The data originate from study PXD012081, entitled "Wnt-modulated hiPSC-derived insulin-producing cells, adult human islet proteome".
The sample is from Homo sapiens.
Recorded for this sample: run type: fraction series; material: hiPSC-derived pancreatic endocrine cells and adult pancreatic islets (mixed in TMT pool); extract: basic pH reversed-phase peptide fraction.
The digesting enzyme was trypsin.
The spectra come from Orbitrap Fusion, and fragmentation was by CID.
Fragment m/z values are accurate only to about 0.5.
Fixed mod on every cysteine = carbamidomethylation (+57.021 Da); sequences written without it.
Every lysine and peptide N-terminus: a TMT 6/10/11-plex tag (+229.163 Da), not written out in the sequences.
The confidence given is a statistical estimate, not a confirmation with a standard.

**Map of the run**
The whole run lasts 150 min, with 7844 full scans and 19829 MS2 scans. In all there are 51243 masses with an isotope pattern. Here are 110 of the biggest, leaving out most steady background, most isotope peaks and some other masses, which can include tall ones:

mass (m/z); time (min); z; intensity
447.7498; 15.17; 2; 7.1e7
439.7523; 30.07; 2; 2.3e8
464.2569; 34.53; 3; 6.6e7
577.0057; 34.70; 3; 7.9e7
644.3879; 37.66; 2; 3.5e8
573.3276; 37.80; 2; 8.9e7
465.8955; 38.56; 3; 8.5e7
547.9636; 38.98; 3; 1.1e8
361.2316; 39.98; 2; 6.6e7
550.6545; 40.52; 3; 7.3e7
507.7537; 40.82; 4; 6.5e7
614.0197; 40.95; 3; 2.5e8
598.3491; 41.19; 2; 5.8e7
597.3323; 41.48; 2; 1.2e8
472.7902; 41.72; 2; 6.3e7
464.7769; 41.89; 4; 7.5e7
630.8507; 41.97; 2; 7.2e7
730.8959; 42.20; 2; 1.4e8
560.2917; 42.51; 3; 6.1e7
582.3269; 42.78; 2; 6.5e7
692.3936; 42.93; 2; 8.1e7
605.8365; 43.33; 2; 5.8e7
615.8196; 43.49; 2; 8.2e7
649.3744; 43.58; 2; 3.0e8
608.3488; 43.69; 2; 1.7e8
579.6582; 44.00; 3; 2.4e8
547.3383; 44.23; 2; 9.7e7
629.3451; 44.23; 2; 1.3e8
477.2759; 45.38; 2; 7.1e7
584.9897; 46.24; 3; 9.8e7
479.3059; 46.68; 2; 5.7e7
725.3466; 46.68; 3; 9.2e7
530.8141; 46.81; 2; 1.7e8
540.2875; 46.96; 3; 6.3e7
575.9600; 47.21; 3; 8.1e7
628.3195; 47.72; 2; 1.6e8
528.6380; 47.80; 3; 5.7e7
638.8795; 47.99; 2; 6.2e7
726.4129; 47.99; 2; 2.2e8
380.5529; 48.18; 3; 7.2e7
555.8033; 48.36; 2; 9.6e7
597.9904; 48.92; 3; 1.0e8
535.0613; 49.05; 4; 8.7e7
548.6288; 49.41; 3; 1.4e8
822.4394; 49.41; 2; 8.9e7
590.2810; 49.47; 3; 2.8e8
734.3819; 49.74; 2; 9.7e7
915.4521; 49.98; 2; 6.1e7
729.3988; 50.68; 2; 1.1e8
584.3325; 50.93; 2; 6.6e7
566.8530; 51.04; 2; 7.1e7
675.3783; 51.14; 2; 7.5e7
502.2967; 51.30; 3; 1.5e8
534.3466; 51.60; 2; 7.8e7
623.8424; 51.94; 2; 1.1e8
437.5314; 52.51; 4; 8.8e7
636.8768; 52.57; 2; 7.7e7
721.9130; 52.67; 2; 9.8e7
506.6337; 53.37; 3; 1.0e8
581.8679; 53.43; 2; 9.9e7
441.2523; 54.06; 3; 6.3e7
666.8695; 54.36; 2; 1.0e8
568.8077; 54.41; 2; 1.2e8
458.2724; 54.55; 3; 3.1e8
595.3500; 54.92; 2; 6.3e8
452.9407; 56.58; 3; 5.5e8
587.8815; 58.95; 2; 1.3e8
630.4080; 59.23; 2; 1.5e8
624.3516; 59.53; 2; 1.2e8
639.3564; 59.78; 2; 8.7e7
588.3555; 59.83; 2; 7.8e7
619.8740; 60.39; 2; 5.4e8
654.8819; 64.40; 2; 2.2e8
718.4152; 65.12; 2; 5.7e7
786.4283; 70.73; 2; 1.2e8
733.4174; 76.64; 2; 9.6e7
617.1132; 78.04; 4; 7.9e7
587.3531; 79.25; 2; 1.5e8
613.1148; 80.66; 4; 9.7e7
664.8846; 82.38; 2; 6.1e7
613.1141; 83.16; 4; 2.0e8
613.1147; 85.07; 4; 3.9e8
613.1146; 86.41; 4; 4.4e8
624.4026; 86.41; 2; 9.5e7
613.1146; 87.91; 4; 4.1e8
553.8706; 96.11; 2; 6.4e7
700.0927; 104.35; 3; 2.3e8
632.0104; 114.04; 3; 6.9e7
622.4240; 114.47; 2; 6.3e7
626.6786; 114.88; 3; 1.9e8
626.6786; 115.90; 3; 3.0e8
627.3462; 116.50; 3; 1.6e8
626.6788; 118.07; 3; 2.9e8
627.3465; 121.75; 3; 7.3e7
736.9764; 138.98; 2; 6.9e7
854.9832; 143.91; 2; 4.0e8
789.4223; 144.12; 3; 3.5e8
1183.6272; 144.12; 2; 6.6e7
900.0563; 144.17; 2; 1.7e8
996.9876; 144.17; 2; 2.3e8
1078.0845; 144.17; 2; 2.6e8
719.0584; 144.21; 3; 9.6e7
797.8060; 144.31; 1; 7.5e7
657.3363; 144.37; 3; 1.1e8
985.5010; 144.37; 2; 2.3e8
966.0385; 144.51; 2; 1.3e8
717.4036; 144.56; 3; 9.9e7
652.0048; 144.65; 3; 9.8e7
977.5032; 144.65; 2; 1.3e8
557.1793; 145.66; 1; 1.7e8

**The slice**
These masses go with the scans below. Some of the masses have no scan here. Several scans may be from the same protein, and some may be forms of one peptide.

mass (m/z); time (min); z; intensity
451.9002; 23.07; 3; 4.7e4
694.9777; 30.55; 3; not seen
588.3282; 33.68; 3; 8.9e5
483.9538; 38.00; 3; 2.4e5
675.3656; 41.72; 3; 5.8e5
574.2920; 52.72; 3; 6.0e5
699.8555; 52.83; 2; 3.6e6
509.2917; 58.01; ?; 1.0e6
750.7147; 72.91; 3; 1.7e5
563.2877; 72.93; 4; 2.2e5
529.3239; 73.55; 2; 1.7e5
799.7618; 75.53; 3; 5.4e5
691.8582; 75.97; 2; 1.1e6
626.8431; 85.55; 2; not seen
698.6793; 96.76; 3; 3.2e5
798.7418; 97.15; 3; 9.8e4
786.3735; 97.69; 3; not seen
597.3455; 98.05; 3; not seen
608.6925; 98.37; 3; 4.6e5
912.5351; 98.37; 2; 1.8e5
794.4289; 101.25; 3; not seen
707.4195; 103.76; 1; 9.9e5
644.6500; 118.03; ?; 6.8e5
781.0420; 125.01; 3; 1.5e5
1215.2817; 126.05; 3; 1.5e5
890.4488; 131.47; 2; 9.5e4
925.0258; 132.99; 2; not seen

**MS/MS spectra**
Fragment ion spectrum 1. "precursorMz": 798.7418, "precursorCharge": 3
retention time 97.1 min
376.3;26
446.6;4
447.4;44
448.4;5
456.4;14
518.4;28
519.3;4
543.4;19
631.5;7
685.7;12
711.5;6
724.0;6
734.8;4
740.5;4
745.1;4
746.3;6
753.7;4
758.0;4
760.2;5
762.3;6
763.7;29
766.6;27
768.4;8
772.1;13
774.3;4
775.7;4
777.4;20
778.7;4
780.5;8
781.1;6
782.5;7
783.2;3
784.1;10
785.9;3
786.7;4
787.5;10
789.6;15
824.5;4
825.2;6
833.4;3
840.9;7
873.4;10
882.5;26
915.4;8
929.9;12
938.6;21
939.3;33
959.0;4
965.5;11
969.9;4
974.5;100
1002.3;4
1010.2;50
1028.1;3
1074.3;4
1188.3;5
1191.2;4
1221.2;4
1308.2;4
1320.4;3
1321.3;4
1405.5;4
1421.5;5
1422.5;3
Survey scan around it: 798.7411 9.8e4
Candidate: LLSPQM[Oxidation]SGEEEDSDLAAK
Posterior probability: 99%
Source protein: Huntingtin (HTT, P42858)
Labelled peaks:
376.3,y1
447.4,y2
448.4,y2 isotope
456.4,b2
518.4,y3
519.3,y3 isotope
543.4,b3
631.5,y4
724.0,b11++
768.4,b5
873.4,b14-H2O++
882.5,b14++
929.9,b15-H2O++
939.3,b15++
965.5,b16-H2O++
969.9,y16++
974.5,b16++
1010.2,b17++

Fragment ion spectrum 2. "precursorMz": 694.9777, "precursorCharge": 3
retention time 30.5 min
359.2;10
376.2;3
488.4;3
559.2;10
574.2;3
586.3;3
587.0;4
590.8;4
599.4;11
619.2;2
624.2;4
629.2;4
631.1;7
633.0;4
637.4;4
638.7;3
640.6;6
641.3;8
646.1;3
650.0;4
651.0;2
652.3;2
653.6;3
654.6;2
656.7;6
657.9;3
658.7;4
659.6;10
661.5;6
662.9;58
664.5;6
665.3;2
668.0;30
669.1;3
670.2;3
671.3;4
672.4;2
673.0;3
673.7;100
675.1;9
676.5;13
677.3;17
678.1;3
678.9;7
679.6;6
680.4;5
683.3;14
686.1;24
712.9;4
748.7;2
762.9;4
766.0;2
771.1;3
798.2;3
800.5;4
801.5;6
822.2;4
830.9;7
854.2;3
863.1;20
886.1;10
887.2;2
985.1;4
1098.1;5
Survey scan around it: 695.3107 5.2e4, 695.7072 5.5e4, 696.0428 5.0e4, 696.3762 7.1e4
Candidate: CSFM[Oxidation]DVNSNSHAEPSR
Posterior probability: 90%
Source protein: Sickle tail protein homolog (KIAA1217, Q5T5P2)
Labelled peaks:
359.2,y3
559.2,y5
599.4,y11++
624.2,b3
656.7,y12++
863.1,b13++
886.1,b5
887.2,b5 isotope

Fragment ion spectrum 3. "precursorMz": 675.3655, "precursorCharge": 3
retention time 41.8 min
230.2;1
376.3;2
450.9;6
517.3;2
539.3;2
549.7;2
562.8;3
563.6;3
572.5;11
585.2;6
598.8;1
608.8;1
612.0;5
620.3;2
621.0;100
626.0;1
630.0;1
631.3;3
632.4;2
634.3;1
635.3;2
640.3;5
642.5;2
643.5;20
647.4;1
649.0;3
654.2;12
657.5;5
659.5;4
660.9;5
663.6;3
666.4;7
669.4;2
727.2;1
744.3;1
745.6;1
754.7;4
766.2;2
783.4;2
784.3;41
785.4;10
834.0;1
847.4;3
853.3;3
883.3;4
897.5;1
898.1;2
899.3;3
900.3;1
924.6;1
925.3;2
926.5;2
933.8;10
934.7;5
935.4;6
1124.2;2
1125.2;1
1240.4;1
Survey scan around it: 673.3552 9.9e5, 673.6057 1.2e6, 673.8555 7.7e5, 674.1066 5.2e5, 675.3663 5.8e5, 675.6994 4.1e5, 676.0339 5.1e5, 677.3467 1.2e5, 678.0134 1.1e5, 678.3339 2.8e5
Candidate: TGENLRPQN[Deamidated]GSTYK
Posterior probability: 95%
Source protein: Zinc finger protein castor homolog 1 (CASZ1, Q86V15)
Labelled peaks:
376.3,y1
517.3,b3
562.8,y8++
621.0,b9++
631.3,b4
640.3,y3
784.3,y5
785.4,y5 isotope
847.4,y13++
899.3,y6

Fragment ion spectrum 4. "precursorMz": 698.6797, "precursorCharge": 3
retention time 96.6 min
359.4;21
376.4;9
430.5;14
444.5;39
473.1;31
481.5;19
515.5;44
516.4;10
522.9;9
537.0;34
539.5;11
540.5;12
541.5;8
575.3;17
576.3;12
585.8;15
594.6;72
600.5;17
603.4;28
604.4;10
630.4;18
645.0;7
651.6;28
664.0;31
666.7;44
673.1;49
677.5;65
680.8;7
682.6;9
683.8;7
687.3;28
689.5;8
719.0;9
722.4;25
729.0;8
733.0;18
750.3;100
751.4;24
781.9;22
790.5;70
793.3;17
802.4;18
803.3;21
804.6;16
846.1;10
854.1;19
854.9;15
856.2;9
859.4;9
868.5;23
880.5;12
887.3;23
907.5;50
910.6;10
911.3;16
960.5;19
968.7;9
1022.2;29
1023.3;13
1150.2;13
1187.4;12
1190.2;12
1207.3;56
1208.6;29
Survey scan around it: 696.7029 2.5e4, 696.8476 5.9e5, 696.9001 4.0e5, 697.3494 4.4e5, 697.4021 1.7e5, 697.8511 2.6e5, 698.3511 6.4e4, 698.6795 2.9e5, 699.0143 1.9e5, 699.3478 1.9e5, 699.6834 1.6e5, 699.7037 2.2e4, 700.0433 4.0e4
Candidate: EPFFHGQDNYDQLVR
Posterior probability: 99%
Source protein: Casein kinase II subunit alpha' (CSNK2A2, P19784)
Labelled peaks:
359.4,b1
444.5,b5++
473.1,b6++
515.5,y4
516.4,y4 isotope
537.0,b7++
575.3,a3
594.6,b8++
603.4,b3
630.4,y5
651.6,b9++
673.1,y11++
733.0,b10++
750.3,b4
751.4,b4 isotope
790.5,b11++
793.3,y6
868.5,y14++
887.3,b5
907.5,y7
911.3,b13++
960.5,b14++
1187.4,b8

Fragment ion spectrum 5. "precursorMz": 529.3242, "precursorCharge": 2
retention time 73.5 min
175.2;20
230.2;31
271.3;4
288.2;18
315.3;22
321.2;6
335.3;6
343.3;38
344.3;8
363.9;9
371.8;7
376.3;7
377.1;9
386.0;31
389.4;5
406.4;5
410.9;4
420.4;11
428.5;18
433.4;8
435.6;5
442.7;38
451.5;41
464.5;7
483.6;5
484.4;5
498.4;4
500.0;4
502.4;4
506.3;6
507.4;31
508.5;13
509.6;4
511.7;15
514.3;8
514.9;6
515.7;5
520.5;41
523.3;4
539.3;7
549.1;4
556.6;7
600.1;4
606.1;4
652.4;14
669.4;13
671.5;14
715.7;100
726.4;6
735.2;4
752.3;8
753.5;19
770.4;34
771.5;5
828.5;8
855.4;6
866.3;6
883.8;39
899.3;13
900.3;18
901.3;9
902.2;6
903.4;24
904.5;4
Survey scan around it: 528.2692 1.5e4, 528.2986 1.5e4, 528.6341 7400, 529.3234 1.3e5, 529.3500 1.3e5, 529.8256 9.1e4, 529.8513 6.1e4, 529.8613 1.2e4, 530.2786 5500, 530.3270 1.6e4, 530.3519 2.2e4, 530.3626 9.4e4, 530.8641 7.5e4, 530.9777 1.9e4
Candidate: LPCAVLR
Posterior probability: 90%
Source protein: Protein THEM6 (THEM6, Q8WUY1)
Labelled peaks:
175.2,y1
271.3,y2-NH3
288.2,y2
315.3,a1
343.3,b1
520.5,precursor-H2O++
671.5,b4
715.7,y6
770.4,b5
771.5,b5 isotope
883.8,b6

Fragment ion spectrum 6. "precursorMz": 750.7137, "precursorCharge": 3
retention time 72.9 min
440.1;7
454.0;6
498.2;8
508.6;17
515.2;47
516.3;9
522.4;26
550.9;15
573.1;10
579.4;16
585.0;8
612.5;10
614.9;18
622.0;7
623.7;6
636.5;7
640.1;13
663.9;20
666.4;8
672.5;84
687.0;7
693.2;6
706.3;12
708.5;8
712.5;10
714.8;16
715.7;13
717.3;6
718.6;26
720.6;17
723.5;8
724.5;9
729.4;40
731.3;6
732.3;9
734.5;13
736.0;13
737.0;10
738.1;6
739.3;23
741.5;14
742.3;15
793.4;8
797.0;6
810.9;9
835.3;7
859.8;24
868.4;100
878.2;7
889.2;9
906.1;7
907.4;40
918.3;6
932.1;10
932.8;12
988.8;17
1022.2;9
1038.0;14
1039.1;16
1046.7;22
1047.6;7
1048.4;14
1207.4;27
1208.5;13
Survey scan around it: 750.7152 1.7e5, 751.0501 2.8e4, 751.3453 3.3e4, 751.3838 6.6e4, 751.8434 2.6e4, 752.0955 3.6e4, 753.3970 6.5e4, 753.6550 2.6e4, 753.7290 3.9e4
Relative to scan 4, the neutral mass is about 156.10 Da heavier. Shared peaks include that scan's y6 and y7. Moved by the same mass, divided by the ion's charge: that scan's b5++ to 522.4 (b6++ here), b6++ to 550.9 (b7++ here), b7++ to 614.9 (b8++ here), b8++ to 672.5 (b9++ here), b9++ to 729.4 (b10++ here).
Candidate: REPFFHGQDNYDQLVR
Posterior probability: 99%
Source protein: Casein kinase II subunit alpha' (CSNK2A2, P19784)
Labelled peaks:
515.2,y4 or b2
522.4,b6++
550.9,b7++
579.4,y14+++ or b12+++
614.9,b8++
672.5,b9++
729.4,b10++
731.3,a4
742.3,b4-NH3
793.4,y6
810.9,b11++ or y13-H2O++
868.4,y14++ or b12++
907.4,y7
932.8,y15++ or b13++
988.8,b14++
1207.4,y10
1208.5,y10 isotope

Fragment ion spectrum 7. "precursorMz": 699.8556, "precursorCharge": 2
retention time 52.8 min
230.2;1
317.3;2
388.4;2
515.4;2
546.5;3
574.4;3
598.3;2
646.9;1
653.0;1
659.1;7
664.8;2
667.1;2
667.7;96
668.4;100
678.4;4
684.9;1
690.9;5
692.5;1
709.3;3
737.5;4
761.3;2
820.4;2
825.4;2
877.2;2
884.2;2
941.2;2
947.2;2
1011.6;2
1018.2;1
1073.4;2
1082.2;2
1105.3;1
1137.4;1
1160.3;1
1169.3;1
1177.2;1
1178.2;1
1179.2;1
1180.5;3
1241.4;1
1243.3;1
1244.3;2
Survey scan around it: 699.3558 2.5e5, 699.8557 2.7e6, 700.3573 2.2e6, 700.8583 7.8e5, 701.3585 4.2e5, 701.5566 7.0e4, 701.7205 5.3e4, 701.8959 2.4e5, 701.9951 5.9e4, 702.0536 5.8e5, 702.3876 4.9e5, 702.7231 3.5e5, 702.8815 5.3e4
Candidate: SAWYM[Oxidation]GPVSR
Posterior probability: 90%
Source protein: Crk-like protein (CRKL, P46109)
Labelled peaks:
388.4,b2
546.5,a3
574.4,b3
690.9,precursor-H2O++
709.3,a4
737.5,b4
1011.6,y8

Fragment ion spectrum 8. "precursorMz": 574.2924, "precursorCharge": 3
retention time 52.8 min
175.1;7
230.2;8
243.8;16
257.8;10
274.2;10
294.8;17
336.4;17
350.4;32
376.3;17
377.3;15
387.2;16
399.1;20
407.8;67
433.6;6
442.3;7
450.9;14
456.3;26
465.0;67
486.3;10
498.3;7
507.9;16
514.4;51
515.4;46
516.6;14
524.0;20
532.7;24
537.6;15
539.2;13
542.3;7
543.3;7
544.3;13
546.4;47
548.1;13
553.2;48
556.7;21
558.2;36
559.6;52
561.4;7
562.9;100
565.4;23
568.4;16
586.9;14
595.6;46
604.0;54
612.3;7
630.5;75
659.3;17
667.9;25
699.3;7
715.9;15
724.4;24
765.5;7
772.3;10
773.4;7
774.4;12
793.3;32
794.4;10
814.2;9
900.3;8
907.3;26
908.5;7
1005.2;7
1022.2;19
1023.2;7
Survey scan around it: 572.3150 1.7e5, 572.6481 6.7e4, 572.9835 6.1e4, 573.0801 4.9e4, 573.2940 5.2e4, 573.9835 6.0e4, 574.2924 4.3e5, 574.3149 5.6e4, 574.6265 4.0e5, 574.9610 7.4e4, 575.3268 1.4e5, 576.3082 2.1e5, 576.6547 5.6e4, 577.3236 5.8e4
Against scan 4, this peptide measures about 373.16 Da lighter. The peaks in common include that scan's y5, y6 and y7. Moved by the same mass, divided by the ion's charge: that scan's b5 to 514.4 (b2 here), b5++ to 257.8 (b2++ here), b7++ to 350.4 (b4++ here), b8 to 814.2 (b5 here), b8++ to 407.8 (b5++ here).
Candidate: FHGQDNYDQLVR
Posterior probability: 99%
Source protein: Casein kinase II subunit alpha' (CSNK2A2, P19784)
Labelled peaks:
175.1,y1
257.8,b2++
274.2,y2
350.4,b4++
387.2,y3
407.8,b5++
465.0,b6++
486.3,a2
498.3,y4-NH3
514.4,b2
546.4,b7++
553.2,b3-H2O
568.4,precursor-H2O+++
604.0,b8++
612.3,y5-H2O
630.5,y5
667.9,b9++
699.3,b4
724.4,b10++
774.4,b11++
793.3,y6
794.4,y6 isotope
814.2,b5
907.3,y7
908.5,y7 isotope

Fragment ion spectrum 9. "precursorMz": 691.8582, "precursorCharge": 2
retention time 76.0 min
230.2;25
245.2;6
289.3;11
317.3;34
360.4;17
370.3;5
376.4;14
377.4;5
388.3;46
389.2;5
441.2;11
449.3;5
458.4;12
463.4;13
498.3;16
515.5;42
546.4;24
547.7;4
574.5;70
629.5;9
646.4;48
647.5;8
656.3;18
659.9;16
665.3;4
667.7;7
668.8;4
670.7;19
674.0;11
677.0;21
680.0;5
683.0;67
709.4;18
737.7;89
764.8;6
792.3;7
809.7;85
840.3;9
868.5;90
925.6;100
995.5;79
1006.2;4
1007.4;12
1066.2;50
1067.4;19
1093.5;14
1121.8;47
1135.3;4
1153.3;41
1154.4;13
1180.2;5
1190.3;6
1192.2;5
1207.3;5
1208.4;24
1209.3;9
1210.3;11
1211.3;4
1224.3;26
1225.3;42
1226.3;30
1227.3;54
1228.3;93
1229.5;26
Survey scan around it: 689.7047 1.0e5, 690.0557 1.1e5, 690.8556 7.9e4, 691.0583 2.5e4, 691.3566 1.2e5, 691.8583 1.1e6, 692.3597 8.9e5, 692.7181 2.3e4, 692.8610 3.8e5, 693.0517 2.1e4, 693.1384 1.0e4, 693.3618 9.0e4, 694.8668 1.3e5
Against scan 7, this peptide measures about 15.99 Da lighter. Recurring here: that scan's b2, b3 and b4. Shifted by that mass: that scan's y8 to 995.5.
Candidate: SAWYMGPVSR
Posterior probability: 99%
Source protein: Crk-like protein (CRKL, P46109)
Labelled peaks:
245.2,y2-NH3
289.3,a1
317.3,b1
360.4,a2
370.3,b2-H2O
388.3,b2
389.2,b2 isotope
458.4,y4
498.3,y8++ or y5-NH3
515.5,y5
546.4,a3
574.5,b3
629.5,y6-NH3
646.4,y6
647.5,y6 isotope
683.0,precursor-H2O++
709.4,a4
737.7,b4
792.3,y7-NH3
809.7,y7
868.5,b5
925.6,b6
995.5,y8
1121.8,b8

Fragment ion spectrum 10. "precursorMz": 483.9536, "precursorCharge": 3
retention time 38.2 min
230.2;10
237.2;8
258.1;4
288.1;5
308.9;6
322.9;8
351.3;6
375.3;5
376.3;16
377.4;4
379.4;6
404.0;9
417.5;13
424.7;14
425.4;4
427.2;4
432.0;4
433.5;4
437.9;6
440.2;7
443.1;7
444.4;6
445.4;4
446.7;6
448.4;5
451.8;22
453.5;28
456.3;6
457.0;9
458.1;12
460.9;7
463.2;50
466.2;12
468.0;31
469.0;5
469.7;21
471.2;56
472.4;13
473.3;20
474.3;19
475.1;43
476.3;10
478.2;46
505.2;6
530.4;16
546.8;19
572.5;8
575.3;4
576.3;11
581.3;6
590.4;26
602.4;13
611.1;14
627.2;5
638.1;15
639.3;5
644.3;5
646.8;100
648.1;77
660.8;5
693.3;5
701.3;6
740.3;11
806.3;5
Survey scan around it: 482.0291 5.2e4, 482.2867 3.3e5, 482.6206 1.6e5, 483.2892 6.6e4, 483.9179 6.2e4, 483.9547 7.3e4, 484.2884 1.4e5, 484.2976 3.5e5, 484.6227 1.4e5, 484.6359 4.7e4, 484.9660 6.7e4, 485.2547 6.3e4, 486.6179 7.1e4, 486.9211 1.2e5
Candidate: ERELYGPK
Posterior probability: 99%
Source protein: Chromobox protein homolog 6 (CBX6, O95503)
Labelled peaks:
322.9,b3++
376.3,y1
377.4,y1 isotope
379.4,b4++
404.0,y5++
451.8,b5-H2O++
460.9,b5++
468.0,y6++
473.3,y2
478.2,precursor-H2O+++
530.4,y3
546.8,y7++
644.3,b3
693.3,y4

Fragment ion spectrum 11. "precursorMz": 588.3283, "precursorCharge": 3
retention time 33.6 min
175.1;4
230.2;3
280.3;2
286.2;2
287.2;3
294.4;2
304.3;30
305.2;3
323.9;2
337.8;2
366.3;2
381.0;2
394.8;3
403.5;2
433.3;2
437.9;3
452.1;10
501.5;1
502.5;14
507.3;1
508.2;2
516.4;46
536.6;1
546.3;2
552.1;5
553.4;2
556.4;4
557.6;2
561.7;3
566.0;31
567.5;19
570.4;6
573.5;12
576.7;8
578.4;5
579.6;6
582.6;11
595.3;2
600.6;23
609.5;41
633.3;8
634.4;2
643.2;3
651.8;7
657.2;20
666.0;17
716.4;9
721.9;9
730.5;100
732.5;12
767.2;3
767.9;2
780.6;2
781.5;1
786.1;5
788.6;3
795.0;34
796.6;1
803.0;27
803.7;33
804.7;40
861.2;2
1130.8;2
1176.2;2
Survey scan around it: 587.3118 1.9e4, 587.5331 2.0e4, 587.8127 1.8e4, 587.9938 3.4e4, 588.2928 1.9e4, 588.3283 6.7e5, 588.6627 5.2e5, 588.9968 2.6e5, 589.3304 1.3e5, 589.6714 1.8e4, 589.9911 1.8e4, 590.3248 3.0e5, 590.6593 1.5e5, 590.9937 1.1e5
Candidate: KSGGNEVSIEER
Posterior probability: 99%
Source protein: WD repeat-containing protein 43 (WDR43, Q15061)
Labelled peaks:
175.1,y1
286.2,y2-H2O
287.2,y2-NH3
294.4,b1++
304.3,y2
337.8,b2++
366.3,b3++
394.8,b4++
452.1,b5++
516.4,b6++
566.0,b7++
582.6,precursor-H2O+++
600.6,b8-H2O++
609.5,b8++
633.3,y5
634.4,y5 isotope
657.2,b9-H2O++
666.0,b9++
730.5,b10++
732.5,y6
786.1,b11-H2O++
788.6,b4
795.0,b11++
1130.8,b7

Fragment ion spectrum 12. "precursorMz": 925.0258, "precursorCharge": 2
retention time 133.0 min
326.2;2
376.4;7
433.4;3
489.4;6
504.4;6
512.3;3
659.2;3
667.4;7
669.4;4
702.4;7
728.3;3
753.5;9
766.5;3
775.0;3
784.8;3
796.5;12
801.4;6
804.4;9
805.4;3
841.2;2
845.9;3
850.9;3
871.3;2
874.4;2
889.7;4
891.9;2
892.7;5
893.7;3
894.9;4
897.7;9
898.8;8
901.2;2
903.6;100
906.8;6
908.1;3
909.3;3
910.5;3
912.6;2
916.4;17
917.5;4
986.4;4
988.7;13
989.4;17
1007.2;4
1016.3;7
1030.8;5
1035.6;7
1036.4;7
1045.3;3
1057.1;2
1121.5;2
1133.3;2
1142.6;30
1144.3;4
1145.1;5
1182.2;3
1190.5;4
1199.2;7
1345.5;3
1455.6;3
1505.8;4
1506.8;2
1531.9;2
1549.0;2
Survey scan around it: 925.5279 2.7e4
Candidate: AMCALLNSGGGVIK
Posterior probability: 40%
Source protein: Ribonuclease SLFN12 (SLFN12, Q8IYM2), if the peptide is right
Labelled peaks:
376.4,y1
489.4,y2
702.4,y5
775.0,y13++
889.7,b6
916.4,precursor-H2O++
1531.9,y13-NH3
1549.0,y13

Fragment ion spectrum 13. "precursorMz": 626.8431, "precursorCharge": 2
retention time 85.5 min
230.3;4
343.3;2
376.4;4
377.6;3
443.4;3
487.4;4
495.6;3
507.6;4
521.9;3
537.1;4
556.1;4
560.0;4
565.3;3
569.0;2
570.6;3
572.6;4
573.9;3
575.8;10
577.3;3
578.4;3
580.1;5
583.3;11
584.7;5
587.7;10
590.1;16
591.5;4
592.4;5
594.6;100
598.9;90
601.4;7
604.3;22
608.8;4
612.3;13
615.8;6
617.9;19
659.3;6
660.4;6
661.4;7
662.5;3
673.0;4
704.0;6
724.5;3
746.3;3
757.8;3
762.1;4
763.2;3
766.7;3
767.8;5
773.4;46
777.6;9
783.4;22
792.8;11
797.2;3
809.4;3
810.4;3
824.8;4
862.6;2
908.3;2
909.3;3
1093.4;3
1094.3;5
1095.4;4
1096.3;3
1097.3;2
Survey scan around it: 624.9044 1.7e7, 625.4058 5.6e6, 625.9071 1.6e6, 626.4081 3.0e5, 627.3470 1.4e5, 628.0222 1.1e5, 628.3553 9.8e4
Candidate: NM[Oxidation]TGPMK
Posterior probability: 90%
Source protein: Histone-lysine N-methyltransferase SETDB1 (SETDB1, Q15047)
Labelled peaks:
376.4,y1
592.4,b3
604.3,y3
617.9,precursor-H2O++
661.4,y4
662.5,y4 isotope
746.3,b5

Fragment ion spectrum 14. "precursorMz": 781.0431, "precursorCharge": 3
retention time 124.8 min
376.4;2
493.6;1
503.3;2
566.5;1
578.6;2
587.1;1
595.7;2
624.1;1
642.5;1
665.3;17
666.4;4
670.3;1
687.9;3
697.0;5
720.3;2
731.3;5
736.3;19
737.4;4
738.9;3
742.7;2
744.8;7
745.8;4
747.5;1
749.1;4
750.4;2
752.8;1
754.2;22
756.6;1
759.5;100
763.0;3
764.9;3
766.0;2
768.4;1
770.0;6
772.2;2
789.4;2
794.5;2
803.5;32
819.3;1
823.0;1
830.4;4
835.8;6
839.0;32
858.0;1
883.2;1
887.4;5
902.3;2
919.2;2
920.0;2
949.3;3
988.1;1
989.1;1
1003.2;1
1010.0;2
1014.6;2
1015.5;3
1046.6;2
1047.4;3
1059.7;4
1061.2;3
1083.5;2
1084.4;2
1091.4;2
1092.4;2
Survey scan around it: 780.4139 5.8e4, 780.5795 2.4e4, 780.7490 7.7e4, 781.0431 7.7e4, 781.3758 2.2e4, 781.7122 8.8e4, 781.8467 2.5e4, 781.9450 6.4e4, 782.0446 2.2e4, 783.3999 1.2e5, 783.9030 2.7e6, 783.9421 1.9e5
Candidate: HAVSFMTCTQNVAPDMFR
Posterior probability: 99%
Source protein: Peptidyl-glycine alpha-amidating monooxygenase (PAM, P19021)
Labelled peaks:
665.3,y5
666.4,y5 isotope
697.0,b10++
736.3,y6
737.4,y6 isotope
754.2,b11++
803.5,b12++
839.0,b13++
887.4,b14++
902.3,b6

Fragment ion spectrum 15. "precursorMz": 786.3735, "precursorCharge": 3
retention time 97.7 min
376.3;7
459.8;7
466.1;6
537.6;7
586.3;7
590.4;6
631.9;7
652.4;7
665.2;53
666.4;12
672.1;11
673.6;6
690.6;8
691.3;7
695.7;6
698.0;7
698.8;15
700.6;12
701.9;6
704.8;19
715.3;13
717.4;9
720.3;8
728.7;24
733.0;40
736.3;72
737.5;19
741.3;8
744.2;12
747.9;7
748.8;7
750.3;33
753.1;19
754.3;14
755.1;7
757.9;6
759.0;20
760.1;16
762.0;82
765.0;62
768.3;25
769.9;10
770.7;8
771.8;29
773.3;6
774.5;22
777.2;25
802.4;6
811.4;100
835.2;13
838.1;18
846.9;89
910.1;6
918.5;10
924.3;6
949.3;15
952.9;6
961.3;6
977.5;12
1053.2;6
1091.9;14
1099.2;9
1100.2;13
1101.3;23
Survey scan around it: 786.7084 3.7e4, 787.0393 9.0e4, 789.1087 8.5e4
Relative to scan 14, this peptide measures about 15.99 Da heavier. Shared peaks include scan 14's y5 and y6. Shifted by that mass, divided by the ion's charge: that scan's b6 to 918.5, b10++ to 704.8, b11++ to 762.0, b12++ to 811.4, b13++ to 846.9.
Candidate: HAVSFM[Oxidation]TCTQNVAPDMFR
Posterior probability: 99%
Source protein: Peptidyl-glycine alpha-amidating monooxygenase (PAM, P19021)
Labelled peaks:
459.8,b6++
665.2,y5
666.4,y5 isotope
704.8,b10++
720.3,y12++
736.3,y6
737.5,y6 isotope
762.0,b11++
811.4,b12++
835.2,y7
846.9,b13++
918.5,b6
949.3,y8
952.9,b15++
1091.9,b17++

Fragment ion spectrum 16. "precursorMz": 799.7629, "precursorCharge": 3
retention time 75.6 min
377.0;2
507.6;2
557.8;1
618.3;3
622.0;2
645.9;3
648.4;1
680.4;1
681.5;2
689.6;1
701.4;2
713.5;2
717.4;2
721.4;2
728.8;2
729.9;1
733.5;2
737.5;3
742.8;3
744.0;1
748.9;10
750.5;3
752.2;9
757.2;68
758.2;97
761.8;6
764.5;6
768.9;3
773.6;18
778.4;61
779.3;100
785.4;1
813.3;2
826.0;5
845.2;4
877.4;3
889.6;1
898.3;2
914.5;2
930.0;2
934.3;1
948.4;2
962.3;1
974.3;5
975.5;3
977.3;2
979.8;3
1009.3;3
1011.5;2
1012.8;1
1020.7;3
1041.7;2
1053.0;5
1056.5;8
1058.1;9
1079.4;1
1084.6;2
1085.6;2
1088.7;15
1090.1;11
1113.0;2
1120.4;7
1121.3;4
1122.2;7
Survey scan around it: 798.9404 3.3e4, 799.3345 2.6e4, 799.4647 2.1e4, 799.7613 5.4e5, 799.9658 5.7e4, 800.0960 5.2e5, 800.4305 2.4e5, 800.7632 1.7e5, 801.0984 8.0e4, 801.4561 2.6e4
Candidate: SGTGIAAM[Oxidation]SVM[Oxidation]RPEQIMK
Posterior probability: 70%
Alternatives: SGKPRGYAFIEYEHER - 10%
Source protein: V-type proton ATPase 16 kDa proteolipid subunit c (ATP6V0C, P27449), if the peptide is right
Labelled peaks, assuming the first:
748.9,y4
752.2,b13-H2O++

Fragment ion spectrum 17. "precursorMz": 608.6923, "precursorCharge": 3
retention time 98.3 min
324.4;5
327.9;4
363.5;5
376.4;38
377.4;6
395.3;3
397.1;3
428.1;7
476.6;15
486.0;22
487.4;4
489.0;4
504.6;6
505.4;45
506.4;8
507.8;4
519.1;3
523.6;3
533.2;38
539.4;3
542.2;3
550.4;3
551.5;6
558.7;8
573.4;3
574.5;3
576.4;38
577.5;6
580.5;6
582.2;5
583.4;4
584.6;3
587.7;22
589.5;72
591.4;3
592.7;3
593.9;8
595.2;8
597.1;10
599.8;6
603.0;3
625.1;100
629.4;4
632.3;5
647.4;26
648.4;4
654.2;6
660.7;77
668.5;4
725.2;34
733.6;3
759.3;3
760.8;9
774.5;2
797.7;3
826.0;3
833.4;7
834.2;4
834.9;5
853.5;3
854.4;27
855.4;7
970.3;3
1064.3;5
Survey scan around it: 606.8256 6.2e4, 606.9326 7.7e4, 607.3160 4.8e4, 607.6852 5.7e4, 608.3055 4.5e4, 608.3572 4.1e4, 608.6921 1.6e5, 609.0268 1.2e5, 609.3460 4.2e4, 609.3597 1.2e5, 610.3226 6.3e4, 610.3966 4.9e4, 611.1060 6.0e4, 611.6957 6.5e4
Candidate: AGGPAAAEPLLAAEK
Posterior probability: 99%
Source protein: Vesicle transport protein SFT2C (SFT2D3, Q587I9)
Labelled peaks:
376.4,y1
377.4,y1 isotope
476.6,b9++
486.0,y7++
505.4,y2
506.4,y2 isotope
533.2,b10++
550.4,y8++
576.4,y3
577.5,y3 isotope
589.5,b11++
625.1,b12++
629.4,y4-H2O
647.4,y4
648.4,y4 isotope
660.7,b13++
854.4,b8
855.4,b8 isotope

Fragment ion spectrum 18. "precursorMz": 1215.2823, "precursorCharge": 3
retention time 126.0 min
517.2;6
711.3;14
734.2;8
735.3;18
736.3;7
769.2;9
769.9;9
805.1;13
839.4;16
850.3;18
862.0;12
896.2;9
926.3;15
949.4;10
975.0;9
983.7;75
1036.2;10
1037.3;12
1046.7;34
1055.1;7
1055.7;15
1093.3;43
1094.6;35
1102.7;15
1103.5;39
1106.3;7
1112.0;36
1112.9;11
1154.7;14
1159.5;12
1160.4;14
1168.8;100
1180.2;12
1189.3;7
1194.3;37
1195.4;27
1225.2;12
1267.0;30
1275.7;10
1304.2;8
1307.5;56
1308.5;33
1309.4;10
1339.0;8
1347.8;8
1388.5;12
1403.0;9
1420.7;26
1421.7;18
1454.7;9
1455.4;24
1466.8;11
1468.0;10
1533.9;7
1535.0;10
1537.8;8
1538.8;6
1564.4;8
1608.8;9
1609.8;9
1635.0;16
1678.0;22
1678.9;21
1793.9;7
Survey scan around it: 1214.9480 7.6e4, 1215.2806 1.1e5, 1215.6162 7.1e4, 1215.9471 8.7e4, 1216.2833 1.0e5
Candidate: GTEGHQGPLTCVAANQDGSLILTGSVDCQAK at M+1
Posterior probability: 99%
Source protein: Angio-associated migratory cell protein (AAMP, Q13685)
Labelled peaks:
517.2,b3
711.3,b5
735.3,y4
736.3,y4 isotope
769.2,b13++
805.1,b14++
839.4,b6
850.3,y5
862.0,b15++
896.2,b7
926.3,b16++
949.4,y6
983.7,b17++
1036.2,y7
1055.7,b19++
1093.3,y8
1103.5,b20-NH3++ or b20-H2O++
1106.3,b9
1112.0,b20++
1159.5,b21-H2O++
1168.8,b21++
1194.3,y9
1195.4,y9 isotope
1225.2,b22++
1267.0,b23-H2O++ or b23-NH3++
1275.7,b23++
1304.2,b24++
1307.5,y10
1308.5,y10 isotope
1347.8,b25++
1403.0,y25++
1420.7,y11
1421.7,y11 isotope
1454.7,b27++
1466.8,y26++ or b12
1533.9,y12
1535.0,b28++ or y27++
1537.8,b13
1538.8,b13 isotope
1608.8,b14
1609.8,b14 isotope
1678.0,y14

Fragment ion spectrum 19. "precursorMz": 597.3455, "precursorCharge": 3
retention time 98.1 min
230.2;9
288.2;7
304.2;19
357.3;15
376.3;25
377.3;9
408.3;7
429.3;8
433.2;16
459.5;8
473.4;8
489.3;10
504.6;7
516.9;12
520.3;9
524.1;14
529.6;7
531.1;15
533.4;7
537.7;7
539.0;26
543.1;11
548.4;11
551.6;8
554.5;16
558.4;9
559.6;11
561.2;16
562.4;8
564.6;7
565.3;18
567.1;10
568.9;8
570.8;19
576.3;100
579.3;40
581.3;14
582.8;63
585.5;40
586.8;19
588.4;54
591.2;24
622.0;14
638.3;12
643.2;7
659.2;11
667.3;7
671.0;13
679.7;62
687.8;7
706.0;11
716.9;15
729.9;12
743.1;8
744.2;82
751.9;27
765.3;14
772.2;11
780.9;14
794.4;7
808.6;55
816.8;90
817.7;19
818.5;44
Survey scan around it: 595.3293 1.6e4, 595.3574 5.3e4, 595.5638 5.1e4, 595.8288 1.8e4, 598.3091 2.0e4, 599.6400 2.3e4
Candidate: QVMALLKDEER
Posterior probability: 80%
Source protein: Epsin-3 (EPN3, Q9H201), if the peptide is right
Labelled peaks:
304.2,y2
429.3,a2
433.2,y3
548.4,y4
588.4,b3
622.0,b7++
667.3,y9++
679.7,b8++
716.9,y10++
744.2,b9++
808.6,b10++

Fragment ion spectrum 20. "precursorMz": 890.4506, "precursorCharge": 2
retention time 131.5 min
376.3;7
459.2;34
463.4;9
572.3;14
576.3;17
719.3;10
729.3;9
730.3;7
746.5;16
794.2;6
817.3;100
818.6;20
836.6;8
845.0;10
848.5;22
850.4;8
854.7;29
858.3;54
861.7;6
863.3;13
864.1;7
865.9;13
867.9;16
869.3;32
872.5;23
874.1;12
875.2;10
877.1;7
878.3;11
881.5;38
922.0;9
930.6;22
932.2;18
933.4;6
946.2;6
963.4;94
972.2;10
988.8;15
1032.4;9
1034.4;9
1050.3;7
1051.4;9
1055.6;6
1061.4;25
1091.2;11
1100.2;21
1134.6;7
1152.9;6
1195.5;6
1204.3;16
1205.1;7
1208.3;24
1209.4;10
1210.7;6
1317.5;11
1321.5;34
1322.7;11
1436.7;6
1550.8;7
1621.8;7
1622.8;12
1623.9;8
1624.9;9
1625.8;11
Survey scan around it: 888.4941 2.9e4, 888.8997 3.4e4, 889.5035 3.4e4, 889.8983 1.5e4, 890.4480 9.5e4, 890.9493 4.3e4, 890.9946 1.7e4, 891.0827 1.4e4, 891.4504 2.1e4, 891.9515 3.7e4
Candidate: NDIFEDAGILCQR
Posterior probability: 99%
Source protein: Exocyst complex component 5 (EXOC5, O00471)
Labelled peaks:
459.2,b2
463.4,y3
572.3,b3
576.3,y4
719.3,b4
729.3,y6-NH3
746.5,y6
817.3,y7
848.5,b5
881.5,precursor-H2O++
932.2,y8
946.2,b6-NH3
963.4,b6
1034.4,b7
1061.4,y9
1208.3,y10
1209.4,y10 isotope
1317.5,b10
1321.5,y11
1436.7,y12

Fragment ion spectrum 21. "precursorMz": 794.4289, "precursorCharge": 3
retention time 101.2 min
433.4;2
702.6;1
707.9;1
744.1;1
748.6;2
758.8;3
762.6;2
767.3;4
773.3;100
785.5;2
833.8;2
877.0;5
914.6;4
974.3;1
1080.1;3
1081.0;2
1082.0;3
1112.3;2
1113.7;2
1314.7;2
Candidate: SGTGIAAM[Oxidation]SVMRPEQIMK
Posterior probability: 30%
Alternatives: SGTGIAAMSVM[Oxidation]RPEQIMK - 25%
Source protein: V-type proton ATPase 16 kDa proteolipid subunit c (ATP6V0C, P27449), if the peptide is right
Labelled peaks, assuming the first:
1113.7,y7-NH3

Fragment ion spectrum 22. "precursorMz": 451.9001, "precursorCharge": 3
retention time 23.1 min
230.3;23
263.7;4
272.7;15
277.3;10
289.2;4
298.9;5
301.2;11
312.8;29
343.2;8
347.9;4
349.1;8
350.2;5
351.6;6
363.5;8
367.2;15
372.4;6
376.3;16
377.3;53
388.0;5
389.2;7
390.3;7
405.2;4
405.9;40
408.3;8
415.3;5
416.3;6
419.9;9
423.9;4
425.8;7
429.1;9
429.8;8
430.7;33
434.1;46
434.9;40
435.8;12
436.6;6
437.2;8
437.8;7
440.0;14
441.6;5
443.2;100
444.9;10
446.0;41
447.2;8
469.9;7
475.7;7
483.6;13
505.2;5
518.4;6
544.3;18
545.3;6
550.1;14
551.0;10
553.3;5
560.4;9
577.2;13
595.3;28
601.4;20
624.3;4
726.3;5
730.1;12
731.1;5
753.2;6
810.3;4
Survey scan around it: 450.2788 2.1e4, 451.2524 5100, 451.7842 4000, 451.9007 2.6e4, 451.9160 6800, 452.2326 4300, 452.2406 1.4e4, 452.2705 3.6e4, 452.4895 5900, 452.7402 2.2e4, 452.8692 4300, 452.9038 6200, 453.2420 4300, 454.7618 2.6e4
Candidate: HWAEGPGTGGR
Posterior probability: 99%
Source protein: Pleckstrin homology domain-containing family G member 2 (PLEKHG2, Q9H7P9)
Labelled peaks:
272.7,y6++
277.3,b2++
289.2,y3
301.2,y7++
312.8,b3++
367.2,b1
377.3,b4++
405.9,b5++
446.0,precursor-H2O+++
544.3,y6
545.3,y6 isotope
553.3,b2
601.4,y7
624.3,b3
730.1,y8
731.1,y8 isotope
810.3,b5

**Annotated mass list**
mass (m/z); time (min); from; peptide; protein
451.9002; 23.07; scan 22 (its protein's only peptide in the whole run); HWAEGPGTGGR; PLEKHG2 (rests on one peptide)
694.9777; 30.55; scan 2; CSFM[Oxidation]DVNSNSHAEPSR; KIAA1217
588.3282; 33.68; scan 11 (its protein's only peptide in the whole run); KSGGNEVSIEER; WDR43 (rests on one peptide)
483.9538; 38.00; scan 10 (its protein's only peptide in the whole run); ERELYGPK; CBX6 (rests on one peptide)
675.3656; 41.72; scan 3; TGENLRPQN[Deamidated]GSTYK; CASZ1
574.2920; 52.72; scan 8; FHGQDNYDQLVR; CSNK2A2
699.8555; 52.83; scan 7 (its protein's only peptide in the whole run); SAWYM[Oxidation]GPVSR; CRKL (rests on one peptide)
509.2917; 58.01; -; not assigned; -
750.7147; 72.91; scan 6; REPFFHGQDNYDQLVR; CSNK2A2
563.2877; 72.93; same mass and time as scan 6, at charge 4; REPFFHGQDNYDQLVR; CSNK2A2
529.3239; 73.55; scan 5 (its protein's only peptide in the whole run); LPCAVLR; THEM6 (rests on one peptide)
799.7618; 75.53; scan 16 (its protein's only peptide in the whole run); SGTGIAAM[Oxidation]SVM[Oxidation]RPEQIMK (uncertain); ATP6V0C, if the peptide is right (rests on one peptide)
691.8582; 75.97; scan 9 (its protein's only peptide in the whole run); SAWYMGPVSR; CRKL (rests on one peptide)
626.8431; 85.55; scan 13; NM[Oxidation]TGPMK; SETDB1
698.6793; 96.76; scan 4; EPFFHGQDNYDQLVR; CSNK2A2
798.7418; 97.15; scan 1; LLSPQM[Oxidation]SGEEEDSDLAAK; HTT
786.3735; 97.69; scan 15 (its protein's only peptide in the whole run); HAVSFM[Oxidation]TCTQNVAPDMFR; PAM (rests on one peptide)
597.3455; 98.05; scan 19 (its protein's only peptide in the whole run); QVMALLKDEER (uncertain); EPN3, if the peptide is right (rests on one peptide)
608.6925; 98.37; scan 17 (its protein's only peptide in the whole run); AGGPAAAEPLLAAEK; SFT2D3 (rests on one peptide)
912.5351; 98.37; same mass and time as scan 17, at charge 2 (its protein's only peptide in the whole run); AGGPAAAEPLLAAEK; SFT2D3 (rests on one peptide)
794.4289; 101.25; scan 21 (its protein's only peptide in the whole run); SGTGIAAM[Oxidation]SVMRPEQIMK (only a guess); ATP6V0C, if the peptide is right (rests on one peptide)
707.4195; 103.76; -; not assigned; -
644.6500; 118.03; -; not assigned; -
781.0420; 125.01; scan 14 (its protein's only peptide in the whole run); HAVSFMTCTQNVAPDMFR; PAM (rests on one peptide)
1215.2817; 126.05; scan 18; GTEGHQGPLTCVAANQDGSLILTGSVDCQAK at M+1; AAMP
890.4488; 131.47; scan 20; NDIFEDAGILCQR; EXOC5
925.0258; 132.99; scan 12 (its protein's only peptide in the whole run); AMCALLNSGGGVIK (only a guess); SLFN12, if the peptide is right (rests on one peptide)

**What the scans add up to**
- Scans 4, 6 and 8: 3 peptides of Casein kinase II subunit alpha' (CSNK2A2, P19784). These scans cover residues 230-245 of its 350 residues.